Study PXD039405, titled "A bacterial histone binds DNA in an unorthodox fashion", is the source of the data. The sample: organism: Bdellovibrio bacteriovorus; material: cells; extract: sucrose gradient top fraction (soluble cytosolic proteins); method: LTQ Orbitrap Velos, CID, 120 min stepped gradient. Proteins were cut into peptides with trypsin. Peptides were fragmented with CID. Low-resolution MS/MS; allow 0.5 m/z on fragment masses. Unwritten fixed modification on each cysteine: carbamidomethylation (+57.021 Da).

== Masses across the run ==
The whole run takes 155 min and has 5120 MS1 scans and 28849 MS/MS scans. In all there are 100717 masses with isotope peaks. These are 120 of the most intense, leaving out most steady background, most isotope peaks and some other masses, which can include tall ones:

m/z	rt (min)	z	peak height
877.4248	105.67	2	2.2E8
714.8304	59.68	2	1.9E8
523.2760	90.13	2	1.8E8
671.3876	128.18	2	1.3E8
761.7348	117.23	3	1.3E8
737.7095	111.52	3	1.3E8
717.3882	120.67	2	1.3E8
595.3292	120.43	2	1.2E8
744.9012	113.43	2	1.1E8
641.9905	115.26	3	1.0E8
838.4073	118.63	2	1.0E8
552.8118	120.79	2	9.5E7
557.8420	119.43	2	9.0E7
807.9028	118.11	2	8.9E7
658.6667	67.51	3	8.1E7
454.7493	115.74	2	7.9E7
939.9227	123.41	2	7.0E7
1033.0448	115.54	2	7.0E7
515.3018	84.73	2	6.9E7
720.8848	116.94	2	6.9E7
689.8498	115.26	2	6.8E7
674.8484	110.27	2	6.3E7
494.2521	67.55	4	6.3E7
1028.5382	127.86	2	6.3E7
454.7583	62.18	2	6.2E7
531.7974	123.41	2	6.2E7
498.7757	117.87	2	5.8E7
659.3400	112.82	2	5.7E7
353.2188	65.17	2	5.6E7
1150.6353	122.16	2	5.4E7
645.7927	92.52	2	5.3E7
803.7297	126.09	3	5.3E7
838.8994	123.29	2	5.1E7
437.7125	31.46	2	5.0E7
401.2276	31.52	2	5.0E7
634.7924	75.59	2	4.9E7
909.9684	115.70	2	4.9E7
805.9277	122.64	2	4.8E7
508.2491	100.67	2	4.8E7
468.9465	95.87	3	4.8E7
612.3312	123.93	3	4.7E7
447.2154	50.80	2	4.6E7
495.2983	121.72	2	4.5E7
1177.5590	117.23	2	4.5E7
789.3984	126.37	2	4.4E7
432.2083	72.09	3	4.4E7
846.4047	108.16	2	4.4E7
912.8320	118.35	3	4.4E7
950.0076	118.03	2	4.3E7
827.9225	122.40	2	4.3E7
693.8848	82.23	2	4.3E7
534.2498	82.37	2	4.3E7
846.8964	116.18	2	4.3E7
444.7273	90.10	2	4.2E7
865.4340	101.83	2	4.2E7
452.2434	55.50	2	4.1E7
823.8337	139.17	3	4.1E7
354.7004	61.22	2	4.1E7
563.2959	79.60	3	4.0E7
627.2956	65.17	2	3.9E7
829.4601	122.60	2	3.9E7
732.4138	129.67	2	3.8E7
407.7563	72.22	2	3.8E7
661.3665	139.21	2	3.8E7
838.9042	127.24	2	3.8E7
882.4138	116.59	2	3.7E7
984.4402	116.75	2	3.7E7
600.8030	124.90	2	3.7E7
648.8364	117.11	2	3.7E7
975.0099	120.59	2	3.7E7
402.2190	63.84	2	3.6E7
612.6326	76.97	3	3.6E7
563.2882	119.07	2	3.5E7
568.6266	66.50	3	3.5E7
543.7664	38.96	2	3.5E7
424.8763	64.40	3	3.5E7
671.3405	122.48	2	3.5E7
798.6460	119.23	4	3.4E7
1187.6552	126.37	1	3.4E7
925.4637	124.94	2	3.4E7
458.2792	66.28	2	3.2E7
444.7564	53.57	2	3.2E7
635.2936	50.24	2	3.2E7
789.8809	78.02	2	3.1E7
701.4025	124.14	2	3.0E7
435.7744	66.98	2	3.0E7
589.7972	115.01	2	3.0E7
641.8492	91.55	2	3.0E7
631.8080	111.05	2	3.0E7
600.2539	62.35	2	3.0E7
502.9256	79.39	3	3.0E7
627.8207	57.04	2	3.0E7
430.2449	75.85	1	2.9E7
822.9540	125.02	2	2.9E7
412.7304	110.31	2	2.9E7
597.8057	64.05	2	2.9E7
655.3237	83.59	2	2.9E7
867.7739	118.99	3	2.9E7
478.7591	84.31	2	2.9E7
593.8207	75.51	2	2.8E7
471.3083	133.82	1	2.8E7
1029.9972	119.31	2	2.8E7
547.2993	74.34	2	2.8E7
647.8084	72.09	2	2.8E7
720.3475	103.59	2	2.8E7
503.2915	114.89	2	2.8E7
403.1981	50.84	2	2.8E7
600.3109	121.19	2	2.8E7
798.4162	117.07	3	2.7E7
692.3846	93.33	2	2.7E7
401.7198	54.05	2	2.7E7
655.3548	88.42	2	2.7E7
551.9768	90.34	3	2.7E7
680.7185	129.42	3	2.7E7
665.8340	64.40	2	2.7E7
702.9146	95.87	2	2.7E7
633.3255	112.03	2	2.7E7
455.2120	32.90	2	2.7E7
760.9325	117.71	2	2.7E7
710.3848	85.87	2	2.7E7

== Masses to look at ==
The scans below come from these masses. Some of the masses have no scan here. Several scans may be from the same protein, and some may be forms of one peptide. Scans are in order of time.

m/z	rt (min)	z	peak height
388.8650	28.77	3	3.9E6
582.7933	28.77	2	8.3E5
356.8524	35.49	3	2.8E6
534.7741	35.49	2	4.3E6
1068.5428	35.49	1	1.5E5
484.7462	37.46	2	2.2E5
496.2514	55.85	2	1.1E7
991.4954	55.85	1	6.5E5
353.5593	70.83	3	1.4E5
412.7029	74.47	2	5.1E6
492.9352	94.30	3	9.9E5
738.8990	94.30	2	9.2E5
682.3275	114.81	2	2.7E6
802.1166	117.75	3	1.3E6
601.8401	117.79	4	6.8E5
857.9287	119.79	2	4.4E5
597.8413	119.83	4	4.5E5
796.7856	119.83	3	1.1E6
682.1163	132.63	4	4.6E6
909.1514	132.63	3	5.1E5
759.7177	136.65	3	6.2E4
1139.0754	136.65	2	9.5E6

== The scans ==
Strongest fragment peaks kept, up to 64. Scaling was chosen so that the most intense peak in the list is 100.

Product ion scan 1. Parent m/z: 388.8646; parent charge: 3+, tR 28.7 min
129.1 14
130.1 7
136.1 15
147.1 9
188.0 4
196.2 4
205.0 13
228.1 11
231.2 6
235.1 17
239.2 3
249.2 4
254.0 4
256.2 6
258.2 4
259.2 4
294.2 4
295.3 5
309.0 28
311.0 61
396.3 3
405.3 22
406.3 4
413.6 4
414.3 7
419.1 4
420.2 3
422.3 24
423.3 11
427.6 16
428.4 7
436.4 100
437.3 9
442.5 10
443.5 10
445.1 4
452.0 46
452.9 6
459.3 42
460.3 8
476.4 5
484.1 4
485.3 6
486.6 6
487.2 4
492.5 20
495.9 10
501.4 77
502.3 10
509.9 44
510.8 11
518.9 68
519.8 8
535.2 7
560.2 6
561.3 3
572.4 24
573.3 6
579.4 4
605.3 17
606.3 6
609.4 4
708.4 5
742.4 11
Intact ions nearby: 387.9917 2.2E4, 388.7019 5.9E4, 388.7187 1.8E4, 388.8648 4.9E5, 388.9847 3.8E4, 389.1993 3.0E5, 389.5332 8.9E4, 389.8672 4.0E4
Marked peaks:
y1-H2O	129.1
immonium Y	136.1
y1	147.1
a2	235.1
y2	294.2
y3-H2O	405.3
b3	419.1
b7 2+	436.4
y7 2+	452.0
b4	476.4
y8-H2O 2+	492.5
y8 2+	501.4
b8 2+	509.9
y4	560.2
y4 isotope	561.3
b5	605.3
b5 isotope	606.3
b6	742.4
Interpretation: YVRGEHEFK, confident, 99%

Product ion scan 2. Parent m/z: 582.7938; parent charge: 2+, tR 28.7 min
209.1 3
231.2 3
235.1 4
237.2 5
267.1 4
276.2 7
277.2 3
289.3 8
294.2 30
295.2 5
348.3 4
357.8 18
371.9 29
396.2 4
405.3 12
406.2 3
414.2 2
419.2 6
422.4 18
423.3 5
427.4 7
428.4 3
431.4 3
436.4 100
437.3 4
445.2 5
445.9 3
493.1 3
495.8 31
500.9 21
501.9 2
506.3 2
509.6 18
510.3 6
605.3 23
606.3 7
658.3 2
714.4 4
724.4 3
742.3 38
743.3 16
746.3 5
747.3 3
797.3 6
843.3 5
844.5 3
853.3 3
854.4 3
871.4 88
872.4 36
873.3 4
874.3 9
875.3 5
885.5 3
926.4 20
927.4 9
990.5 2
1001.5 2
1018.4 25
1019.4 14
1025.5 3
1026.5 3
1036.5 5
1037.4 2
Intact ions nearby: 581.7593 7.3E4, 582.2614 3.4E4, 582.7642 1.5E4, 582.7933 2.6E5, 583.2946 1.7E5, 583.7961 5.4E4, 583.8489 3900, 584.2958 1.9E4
Same neutral mass as scan 1, at another charge and at about the same time. Shared peaks include that scan's b3, b5, b6, b7 2+, b8 2+ and y2.
Marked peaks:
a2	235.1
y2-H2O	276.2
y2	294.2
b6 2+	371.9
y3-H2O	405.3
b3	419.2
b7 2+	436.4
b8 2+	509.6
b5	605.3
b5 isotope	606.3
b6-H2O	724.4
b6	742.3
b6 isotope	743.3
y6	746.3
y6 isotope	747.3
b7-H2O	853.3
b7-NH3	854.4
b7	871.4
b7 isotope	872.4
y7-NH3	885.5
a8	990.5
b8	1018.4
b8 isotope	1019.4
Interpretation: YVRGEHEFK, confident, 99%

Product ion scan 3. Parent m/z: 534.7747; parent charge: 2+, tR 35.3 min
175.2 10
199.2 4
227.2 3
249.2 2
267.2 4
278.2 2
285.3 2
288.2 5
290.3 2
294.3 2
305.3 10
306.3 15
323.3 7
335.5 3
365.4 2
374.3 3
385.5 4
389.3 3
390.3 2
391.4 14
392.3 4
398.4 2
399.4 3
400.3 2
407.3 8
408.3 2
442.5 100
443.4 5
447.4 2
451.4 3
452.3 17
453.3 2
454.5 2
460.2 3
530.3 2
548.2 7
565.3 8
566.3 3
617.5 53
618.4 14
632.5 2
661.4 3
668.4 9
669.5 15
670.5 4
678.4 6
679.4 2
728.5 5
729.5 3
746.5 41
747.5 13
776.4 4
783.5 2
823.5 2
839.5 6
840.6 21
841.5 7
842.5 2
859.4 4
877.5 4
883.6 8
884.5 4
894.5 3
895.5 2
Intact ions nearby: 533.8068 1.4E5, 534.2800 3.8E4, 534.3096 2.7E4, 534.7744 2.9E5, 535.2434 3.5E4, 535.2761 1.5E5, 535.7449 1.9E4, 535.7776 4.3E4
Marked peaks:
y1	175.2
y2	290.3
b3-H2O	305.3
b3-NH3	306.3
b3	323.3
y3	391.4
y3 isotope	392.3
y7 2+	442.5
b4	452.3
b4 isotope	453.3
b5-NH3	548.2
b5	565.3
b5 isotope	566.3
y5	617.5
y5 isotope	618.4
b6-NH3	661.4
b6	678.4
b6 isotope	679.4
y6-H2O	728.5
y6	746.5
y6 isotope	747.5
b8-NH3	877.5
y7	883.6
y7 isotope	884.5
b8	894.5
Interpretation: ANHEILTDR, confident, 99%

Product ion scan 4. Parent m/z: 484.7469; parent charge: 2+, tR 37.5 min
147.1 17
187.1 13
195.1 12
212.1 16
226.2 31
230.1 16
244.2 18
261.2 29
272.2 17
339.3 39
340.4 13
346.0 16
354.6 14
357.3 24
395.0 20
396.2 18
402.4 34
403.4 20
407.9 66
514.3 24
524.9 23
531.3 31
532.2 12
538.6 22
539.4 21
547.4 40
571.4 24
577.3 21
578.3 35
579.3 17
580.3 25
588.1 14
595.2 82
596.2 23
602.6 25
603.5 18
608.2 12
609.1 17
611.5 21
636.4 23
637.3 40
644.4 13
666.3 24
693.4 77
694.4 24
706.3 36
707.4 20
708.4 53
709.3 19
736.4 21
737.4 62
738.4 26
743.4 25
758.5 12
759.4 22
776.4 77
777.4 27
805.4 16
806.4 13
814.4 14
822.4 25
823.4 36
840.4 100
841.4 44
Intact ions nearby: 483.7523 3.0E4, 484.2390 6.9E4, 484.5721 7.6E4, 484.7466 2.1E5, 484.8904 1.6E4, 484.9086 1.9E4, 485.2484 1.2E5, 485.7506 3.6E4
Marked peaks:
y1	147.1
y2-NH3	244.2
y2	261.2
y3-NH3	357.3
b5-H2O	577.3
b5-NH3	578.3
b5-NH3 isotope	579.3
b5	595.2
b5 isotope	596.2
y5	636.4
y6	693.4
y6 isotope	694.4
b6	708.4
b6 isotope	709.3
b7-NH3	805.4
b7	822.4
y7	840.4
y7 isotope	841.4
Interpretation: KM(ox)GFDLNK, confident, 99%

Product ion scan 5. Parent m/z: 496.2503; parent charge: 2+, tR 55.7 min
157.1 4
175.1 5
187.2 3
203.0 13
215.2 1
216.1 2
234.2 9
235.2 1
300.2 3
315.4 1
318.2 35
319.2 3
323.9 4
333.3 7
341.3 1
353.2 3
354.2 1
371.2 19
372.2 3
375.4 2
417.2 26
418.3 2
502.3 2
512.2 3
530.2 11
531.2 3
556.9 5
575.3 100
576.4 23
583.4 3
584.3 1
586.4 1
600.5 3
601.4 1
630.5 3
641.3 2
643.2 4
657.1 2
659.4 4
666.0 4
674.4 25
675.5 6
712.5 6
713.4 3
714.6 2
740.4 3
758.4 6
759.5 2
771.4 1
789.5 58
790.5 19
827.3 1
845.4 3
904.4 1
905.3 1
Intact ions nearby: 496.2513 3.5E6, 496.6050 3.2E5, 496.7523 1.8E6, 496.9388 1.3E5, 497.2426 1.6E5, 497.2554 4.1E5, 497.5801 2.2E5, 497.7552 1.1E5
Marked peaks:
a2	175.1
b2	203.0
y2	234.2
b3-H2O	300.2
b3	318.2
y3	333.3
b4	417.2
b4 isotope	418.3
a5	502.3
b5-H2O	512.2
b5	530.2
b5 isotope	531.2
y5	575.3
y5 isotope	576.4
b6-H2O	641.3
b6	659.4
y6	674.4
y6 isotope	675.5
b7-H2O	740.4
b7	758.4
b7 isotope	759.5
y7	789.5
y7 isotope	790.5
b8	845.4
Interpretation: SDDVIEVSK, confident, 99%

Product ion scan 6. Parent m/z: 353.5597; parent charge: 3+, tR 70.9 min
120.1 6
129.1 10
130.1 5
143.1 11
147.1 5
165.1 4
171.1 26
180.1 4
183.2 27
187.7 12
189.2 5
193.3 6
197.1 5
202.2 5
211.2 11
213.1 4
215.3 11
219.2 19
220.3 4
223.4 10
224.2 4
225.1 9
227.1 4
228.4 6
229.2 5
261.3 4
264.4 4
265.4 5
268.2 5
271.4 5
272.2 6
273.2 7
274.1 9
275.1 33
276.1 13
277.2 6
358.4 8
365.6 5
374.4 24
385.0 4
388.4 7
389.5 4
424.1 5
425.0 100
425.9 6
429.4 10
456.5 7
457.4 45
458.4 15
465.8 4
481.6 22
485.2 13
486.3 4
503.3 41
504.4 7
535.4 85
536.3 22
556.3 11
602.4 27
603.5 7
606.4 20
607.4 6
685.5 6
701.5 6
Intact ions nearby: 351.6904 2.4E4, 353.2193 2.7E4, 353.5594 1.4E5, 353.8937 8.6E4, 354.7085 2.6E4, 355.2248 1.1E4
Marked peaks:
immonium F	120.1
y1-H2O	129.1
y1	147.1
a2	183.2
y3 2+	187.7
b2	211.2
y2	275.1
y3	374.4
y7 2+	425.0
y8 2+	481.6
y4	503.3
y4 isotope	504.4
b5	556.3
y5	602.4
y5 isotope	603.5
b6	685.5
y6	701.5
Interpretation: PIFVVEVKK, confident, 99%

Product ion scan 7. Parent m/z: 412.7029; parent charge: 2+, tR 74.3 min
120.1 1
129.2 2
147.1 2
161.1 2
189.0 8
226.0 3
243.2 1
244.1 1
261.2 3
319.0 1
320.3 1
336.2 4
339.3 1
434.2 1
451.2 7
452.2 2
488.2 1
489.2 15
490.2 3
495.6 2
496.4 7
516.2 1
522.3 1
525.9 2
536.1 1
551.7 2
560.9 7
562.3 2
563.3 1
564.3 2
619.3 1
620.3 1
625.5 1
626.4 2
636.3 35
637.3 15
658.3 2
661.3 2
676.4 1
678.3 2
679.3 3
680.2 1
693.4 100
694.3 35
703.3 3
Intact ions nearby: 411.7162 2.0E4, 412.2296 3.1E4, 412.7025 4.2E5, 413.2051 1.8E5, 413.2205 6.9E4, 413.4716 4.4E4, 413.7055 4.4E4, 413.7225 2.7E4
Relative to scan 4, the neutral mass is about 144.09 Da lighter. The peaks in common include that scan's y2, y5 and y6. Shifted by that mass: that scan's b5 to 451.2 (b4 here), b6 to 564.3 (b5 here).
Marked peaks:
y1-H2O	129.2
b2	189.0
y2	261.2
b3	336.2
b4	451.2
b4 isotope	452.2
y4	489.2
y4 isotope	490.2
b5	564.3
y5	636.3
y5 isotope	637.3
y6	693.4
y6 isotope	694.3
Interpretation: MGFDLNK, confident, 99%

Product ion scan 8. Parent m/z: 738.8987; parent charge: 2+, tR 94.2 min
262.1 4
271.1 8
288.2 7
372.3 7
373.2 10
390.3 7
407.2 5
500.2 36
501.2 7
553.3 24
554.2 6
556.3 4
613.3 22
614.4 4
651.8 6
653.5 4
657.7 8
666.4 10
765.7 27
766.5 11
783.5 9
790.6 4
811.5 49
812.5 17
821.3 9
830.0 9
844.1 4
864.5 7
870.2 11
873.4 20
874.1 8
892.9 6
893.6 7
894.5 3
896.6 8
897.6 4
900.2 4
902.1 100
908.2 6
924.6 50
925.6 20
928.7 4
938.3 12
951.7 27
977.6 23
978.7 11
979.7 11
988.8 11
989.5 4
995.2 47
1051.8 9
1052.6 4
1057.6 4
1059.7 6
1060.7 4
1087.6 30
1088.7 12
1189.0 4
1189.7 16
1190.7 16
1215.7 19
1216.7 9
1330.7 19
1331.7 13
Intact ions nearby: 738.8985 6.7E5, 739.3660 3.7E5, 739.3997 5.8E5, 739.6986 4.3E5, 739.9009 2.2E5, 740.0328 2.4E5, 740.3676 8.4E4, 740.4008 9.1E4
Marked peaks:
y2	262.1
b2-NH3	271.1
b2	288.2
y3-H2O	372.3
y3-NH3	373.2
y3	390.3
b4	500.2
b4 isotope	501.2
y4	553.3
y4 isotope	554.2
b5	613.3
b5 isotope	614.4
y5	666.4
a7	783.5
b7	811.5
b7 isotope	812.5
y7	864.5
a8	896.6
b8	924.6
b8 isotope	925.6
y8	977.6
y8 isotope	978.7
a9	1059.7
b9	1087.6
b9 isotope	1088.7
y10	1189.7
b10	1215.7
b10 isotope	1216.7
b11	1330.7
b11 isotope	1331.7
Interpretation: MRPDLVVLYQDK, confident, 99%

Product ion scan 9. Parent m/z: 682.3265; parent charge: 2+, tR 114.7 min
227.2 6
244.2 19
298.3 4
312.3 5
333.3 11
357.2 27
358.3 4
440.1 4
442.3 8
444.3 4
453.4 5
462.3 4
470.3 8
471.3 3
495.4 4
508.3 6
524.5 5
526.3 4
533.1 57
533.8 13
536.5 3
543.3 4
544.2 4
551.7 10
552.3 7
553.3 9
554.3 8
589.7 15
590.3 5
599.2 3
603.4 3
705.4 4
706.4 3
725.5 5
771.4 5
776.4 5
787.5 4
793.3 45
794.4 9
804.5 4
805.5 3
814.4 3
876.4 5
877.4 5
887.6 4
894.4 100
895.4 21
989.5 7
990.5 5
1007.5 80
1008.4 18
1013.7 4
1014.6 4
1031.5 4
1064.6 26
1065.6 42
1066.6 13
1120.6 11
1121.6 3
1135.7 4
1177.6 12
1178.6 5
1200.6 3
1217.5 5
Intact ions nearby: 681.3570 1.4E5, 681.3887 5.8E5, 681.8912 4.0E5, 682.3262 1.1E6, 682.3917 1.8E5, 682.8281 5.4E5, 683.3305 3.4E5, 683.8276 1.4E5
Marked peaks:
b2	244.2
y2	333.3
b3	357.2
b3 isotope	358.3
a4	442.3
y3-H2O	444.3
y3	462.3
b4	470.3
b4 isotope	471.3
b5-H2O	553.3
y10 2+	589.7
b7-NH3	725.5
y6-NH3	776.4
y6	793.3
y6 isotope	794.4
y7-H2O	876.4
y7-NH3	877.4
y7	894.4
y7 isotope	895.4
y8-H2O	989.5
y8	1007.5
y8 isotope	1008.4
b9-NH3	1014.6
b9	1031.5
y9	1120.6
y9 isotope	1121.6
y10	1177.6
y10 isotope	1178.6
b10-NH3	1200.6
b10	1217.5
Interpretation: WGILTNGCEWK, confident, 99%

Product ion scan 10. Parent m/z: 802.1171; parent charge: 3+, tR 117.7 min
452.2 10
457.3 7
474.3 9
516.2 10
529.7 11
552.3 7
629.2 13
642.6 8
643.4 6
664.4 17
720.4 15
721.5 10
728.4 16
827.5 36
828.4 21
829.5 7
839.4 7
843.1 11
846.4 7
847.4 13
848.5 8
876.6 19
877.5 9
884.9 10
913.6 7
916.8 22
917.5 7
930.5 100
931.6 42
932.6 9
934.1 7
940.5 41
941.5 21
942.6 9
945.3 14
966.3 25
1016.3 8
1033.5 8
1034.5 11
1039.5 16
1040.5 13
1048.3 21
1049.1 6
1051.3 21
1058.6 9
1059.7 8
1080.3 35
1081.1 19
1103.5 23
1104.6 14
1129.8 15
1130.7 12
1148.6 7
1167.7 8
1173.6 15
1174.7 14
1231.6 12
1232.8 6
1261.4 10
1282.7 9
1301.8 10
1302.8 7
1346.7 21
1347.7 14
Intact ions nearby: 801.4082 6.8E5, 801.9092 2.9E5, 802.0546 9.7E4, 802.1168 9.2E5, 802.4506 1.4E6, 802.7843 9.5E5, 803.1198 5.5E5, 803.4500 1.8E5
Marked peaks:
y4-NH3	457.3
y4	474.3
b4	516.2
b9 2+	552.3
b5	629.2
y11-H2O 2+	642.6
y6	720.4
b6	728.4
b7	827.5
b7 isotope	828.4
b14 2+	843.1
y8-NH3	913.6
b15 2+	916.8
y8	930.5
y8 isotope	931.6
b8	940.5
b8 isotope	941.5
y16 2+	945.3
b16 2+	966.3
y18 2+	1051.3
y9	1058.6
y9 isotope	1059.7
b18 2+	1080.3
b9	1103.5
b9 isotope	1104.6
b19 2+	1129.8
y10	1173.6
y10 isotope	1174.7
b10	1231.6
b10 isotope	1232.8
y11	1301.8
y11 isotope	1302.8
b11	1346.7
b11 isotope	1347.7
Interpretation: M(ox)RPDLVVLYQDKPIFVVEVK, confident, 99%

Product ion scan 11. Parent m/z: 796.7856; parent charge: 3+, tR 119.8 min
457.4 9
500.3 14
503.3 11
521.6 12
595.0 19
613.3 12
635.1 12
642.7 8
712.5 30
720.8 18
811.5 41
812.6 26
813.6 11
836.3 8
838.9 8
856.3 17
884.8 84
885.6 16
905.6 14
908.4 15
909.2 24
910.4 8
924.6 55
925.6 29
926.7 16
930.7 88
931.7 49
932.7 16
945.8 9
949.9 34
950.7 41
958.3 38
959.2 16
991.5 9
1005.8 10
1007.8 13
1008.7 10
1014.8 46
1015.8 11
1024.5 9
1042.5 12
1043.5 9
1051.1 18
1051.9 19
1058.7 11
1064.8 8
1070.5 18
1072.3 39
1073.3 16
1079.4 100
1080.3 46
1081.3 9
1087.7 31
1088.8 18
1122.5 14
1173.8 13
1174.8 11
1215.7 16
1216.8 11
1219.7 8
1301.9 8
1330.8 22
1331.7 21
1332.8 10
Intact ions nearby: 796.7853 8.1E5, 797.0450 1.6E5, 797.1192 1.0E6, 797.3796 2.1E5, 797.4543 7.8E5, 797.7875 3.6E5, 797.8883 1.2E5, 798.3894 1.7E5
Relative to scan 10, the neutral mass is about 15.99 Da lighter. The peaks in common include scan 10's y8, y9, y10 and y11. Moved by the same mass: scan 10's b4 to 500.3, b6 to 712.5, b7 to 811.5, b8 to 924.6, b9 to 1087.7.
Marked peaks:
b4	500.3
b6	712.5
b7	811.5
b7 isotope	812.6
b8	924.6
b8 isotope	925.6
y8	930.7
y8 isotope	931.7
b16 2+	958.3
b17 2+	1007.8
y9	1058.7
b18 2+	1072.3
b9	1087.7
b9 isotope	1088.8
y10	1173.8
y10 isotope	1174.8
b10	1215.7
b10 isotope	1216.8
y11	1301.9
b11	1330.8
b11 isotope	1331.7
Interpretation: MRPDLVVLYQDKPIFVVEVK, confident, 99%

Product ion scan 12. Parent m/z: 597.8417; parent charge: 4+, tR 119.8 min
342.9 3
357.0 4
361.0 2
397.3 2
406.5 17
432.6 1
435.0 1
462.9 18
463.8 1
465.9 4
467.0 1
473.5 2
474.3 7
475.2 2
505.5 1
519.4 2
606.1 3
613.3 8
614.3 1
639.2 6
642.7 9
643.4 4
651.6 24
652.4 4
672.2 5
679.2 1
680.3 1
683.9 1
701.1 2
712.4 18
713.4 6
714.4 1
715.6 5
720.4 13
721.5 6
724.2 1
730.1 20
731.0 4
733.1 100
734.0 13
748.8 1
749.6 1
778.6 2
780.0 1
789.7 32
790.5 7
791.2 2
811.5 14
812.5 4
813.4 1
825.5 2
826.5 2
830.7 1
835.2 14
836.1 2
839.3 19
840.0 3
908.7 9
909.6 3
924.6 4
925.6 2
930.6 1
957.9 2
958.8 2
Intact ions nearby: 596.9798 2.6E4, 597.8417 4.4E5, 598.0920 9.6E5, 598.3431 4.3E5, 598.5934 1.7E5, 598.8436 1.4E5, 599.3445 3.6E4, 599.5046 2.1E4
The same neutral mass as scan 11, at another charge and at about the same time. Recurring here: that scan's b6, b7 and b8.
Marked peaks:
b7 2+	406.5
b8 2+	462.9
y8 2+	465.9
y4	474.3
y4 isotope	475.2
b5	613.3
b5 isotope	614.3
y11 2+	651.6
b6	712.4
b6 isotope	713.4
y6	720.4
y6 isotope	721.5
b12 2+	730.1
y12 2+	733.1
b13 2+	778.6
y13 2+	789.7
b7	811.5
b7 isotope	812.5
b14 2+	835.2
y14 2+	839.3
b15 2+	908.7
b8	924.6
b8 isotope	925.6
Interpretation: MRPDLVVLYQDKPIFVVEVK, confident, 99%

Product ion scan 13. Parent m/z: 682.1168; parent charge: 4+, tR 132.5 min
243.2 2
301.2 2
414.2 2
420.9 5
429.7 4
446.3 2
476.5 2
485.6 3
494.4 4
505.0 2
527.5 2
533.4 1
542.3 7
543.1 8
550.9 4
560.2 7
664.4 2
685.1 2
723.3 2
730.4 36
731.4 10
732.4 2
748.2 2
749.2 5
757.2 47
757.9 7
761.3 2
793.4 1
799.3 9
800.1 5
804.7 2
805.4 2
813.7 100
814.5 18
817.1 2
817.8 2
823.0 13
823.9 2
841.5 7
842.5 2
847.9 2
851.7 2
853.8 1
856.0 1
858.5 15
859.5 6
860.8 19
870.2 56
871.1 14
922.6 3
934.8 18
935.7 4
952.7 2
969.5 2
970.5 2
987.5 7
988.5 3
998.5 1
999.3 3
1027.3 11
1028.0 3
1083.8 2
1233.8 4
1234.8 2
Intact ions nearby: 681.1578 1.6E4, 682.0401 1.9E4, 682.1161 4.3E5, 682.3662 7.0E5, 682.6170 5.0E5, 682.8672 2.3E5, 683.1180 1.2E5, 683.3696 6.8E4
Marked peaks:
y8 2+	429.7
y9 2+	494.4
y5-H2O	542.3
b13 3+ or y5-NH3	543.1
y10 2+	550.9
y5	560.2
y7	730.4
y7 isotope	731.4
b12 2+	757.2
b7-H2O	761.3
b20 3+	799.3
b13 2+	813.7
b21 3+	823.0
y8	858.5
y8 isotope	859.5
b14-H2O 2+ or b22 3+	860.8
b14 2+	870.2
b15 2+	934.8
y9-NH3	970.5
y9	987.5
y9 isotope	988.5
b17 2+	1027.3
b21 2+	1233.8
Interpretation: ANHEILTDRLYWLLEQGLNDAIK, confident, 99%

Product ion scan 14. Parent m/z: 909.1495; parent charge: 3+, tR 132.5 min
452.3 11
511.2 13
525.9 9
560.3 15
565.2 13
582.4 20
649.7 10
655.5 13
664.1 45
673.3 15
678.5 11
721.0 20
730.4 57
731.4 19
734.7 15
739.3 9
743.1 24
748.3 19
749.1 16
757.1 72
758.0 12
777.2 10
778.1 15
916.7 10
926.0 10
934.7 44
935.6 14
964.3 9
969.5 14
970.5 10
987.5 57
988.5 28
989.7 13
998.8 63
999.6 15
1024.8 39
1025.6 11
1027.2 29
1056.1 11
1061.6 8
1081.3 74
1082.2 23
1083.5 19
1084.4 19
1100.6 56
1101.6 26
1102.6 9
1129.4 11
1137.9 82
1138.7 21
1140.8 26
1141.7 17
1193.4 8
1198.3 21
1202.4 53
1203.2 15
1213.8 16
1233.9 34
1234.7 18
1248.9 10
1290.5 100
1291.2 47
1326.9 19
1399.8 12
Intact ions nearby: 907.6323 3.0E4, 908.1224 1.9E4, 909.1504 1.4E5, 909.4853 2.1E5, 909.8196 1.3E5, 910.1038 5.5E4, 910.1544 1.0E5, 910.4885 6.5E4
Same neutral mass as scan 13, at another charge and at about the same time. The peaks in common include scan 13's b12 2+, b15 2+, b17 2+, b21 2+, y5, y7 and y9.
Marked peaks:
b4	452.3
b9 2+	525.9
y5	560.3
b5	565.2
b10 2+	582.4
b11 2+	664.1
y6	673.3
b6	678.5
y7	730.4
y7 isotope	731.4
b12 2+	757.1
y15 2+	916.7
b15 2+	934.7
y9-H2O	969.5
y9-H2O isotope	970.5
y9	987.5
y9 isotope	988.5
b16 2+	998.8
y17 2+	1024.8
b17 2+	1027.2
y18 2+	1081.3
b18 2+ or y10-NH3	1083.5
y10	1100.6
y10 isotope	1101.6
y19 2+	1137.9
b19 2+	1140.8
b20 2+	1198.3
y20 2+	1202.4
y11	1213.8
b21 2+	1233.9
b22 2+	1290.5
b11	1326.9
y12	1399.8
Interpretation: ANHEILTDRLYWLLEQGLNDAIK, confident, 99%

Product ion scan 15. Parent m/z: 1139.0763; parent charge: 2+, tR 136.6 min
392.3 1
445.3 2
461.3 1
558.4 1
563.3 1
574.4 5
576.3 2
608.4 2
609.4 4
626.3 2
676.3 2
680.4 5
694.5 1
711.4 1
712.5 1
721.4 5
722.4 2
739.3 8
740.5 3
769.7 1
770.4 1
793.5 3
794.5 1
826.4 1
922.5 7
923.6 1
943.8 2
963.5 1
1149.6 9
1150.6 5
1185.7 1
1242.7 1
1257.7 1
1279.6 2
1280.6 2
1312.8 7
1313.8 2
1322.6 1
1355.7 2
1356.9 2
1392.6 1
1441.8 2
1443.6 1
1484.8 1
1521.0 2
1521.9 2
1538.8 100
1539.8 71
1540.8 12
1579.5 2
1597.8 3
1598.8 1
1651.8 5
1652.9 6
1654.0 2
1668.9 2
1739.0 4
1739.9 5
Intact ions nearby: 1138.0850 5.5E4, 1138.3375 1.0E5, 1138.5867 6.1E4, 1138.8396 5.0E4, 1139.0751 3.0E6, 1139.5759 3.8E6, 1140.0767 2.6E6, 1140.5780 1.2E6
Marked peaks:
y5	609.4
b5	626.3
y6	680.4
b6	739.3
b6 isotope	740.5
y7	793.5
y7 isotope	794.5
y8	922.5
y8 isotope	923.6
y11	1149.6
y11 isotope	1150.6
b11	1242.7
y12	1312.8
y12 isotope	1313.8
b12	1355.7
b12 isotope	1356.9
b13	1484.8
y14	1538.8
y14 isotope	1539.8
b14	1597.8
b14 isotope	1598.8
b15	1668.9
y16	1739.0
Interpretation: LYDFSLPEYGGIEIASFDLK, confident, 99%

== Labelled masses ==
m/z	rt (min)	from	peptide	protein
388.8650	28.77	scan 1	YVRGEHEFK	Restriction endonuclease type I HsdR N-terminal domain-containing protein (Q6MJU5)
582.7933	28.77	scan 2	YVRGEHEFK	Restriction endonuclease type I HsdR N-terminal domain-containing protein (Q6MJU5)
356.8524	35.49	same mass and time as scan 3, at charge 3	ANHEILTDR	Restriction endonuclease type I HsdR N-terminal domain-containing protein (Q6MJU5)
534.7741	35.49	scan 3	ANHEILTDR	Restriction endonuclease type I HsdR N-terminal domain-containing protein (Q6MJU5)
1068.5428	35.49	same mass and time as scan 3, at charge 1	ANHEILTDR	Restriction endonuclease type I HsdR N-terminal domain-containing protein (Q6MJU5)
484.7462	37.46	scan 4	KM(ox)GFDLNK	Restriction endonuclease type I HsdR N-terminal domain-containing protein (Q6MJU5)
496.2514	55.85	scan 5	SDDVIEVSK	Restriction endonuclease type I HsdR N-terminal domain-containing protein (Q6MJU5)
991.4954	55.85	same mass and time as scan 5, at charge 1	SDDVIEVSK	Restriction endonuclease type I HsdR N-terminal domain-containing protein (Q6MJU5)
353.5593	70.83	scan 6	PIFVVEVKK	Restriction endonuclease type I HsdR N-terminal domain-containing protein (Q6MJU5)
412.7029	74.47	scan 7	MGFDLNK	Restriction endonuclease type I HsdR N-terminal domain-containing protein (Q6MJU5)
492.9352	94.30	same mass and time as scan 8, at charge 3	MRPDLVVLYQDK	Restriction endonuclease type I HsdR N-terminal domain-containing protein (Q6MJU5)
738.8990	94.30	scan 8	MRPDLVVLYQDK	Restriction endonuclease type I HsdR N-terminal domain-containing protein (Q6MJU5)
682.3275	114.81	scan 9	WGILTNGCEWK	Restriction endonuclease type I HsdR N-terminal domain-containing protein (Q6MJU5)
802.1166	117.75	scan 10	M(ox)RPDLVVLYQDKPIFVVEVK	Restriction endonuclease type I HsdR N-terminal domain-containing protein (Q6MJU5)
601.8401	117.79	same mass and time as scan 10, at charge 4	M(ox)RPDLVVLYQDKPIFVVEVK	Restriction endonuclease type I HsdR N-terminal domain-containing protein (Q6MJU5)
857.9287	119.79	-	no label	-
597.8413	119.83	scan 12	MRPDLVVLYQDKPIFVVEVK	Restriction endonuclease type I HsdR N-terminal domain-containing protein (Q6MJU5)
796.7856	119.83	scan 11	MRPDLVVLYQDKPIFVVEVK	Restriction endonuclease type I HsdR N-terminal domain-containing protein (Q6MJU5)
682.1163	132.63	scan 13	ANHEILTDRLYWLLEQGLNDAIK	Restriction endonuclease type I HsdR N-terminal domain-containing protein (Q6MJU5)
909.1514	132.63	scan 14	ANHEILTDRLYWLLEQGLNDAIK	Restriction endonuclease type I HsdR N-terminal domain-containing protein (Q6MJU5)
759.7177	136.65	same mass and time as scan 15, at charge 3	LYDFSLPEYGGIEIASFDLK	Restriction endonuclease type I HsdR N-terminal domain-containing protein (Q6MJU5)
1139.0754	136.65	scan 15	LYDFSLPEYGGIEIASFDLK	Restriction endonuclease type I HsdR N-terminal domain-containing protein (Q6MJU5)

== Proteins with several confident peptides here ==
- Scans 1, 2, 3, 4, 5, 6, 7, 8, 9, 10, 11, 12, 13, 14 and 15: 11 peptides of Restriction endonuclease type I HsdR N-terminal domain-containing protein (Bd2673, Q6MJU5). These scans cover residues 70-97, 119-158 and 212-243 of its 305 residues.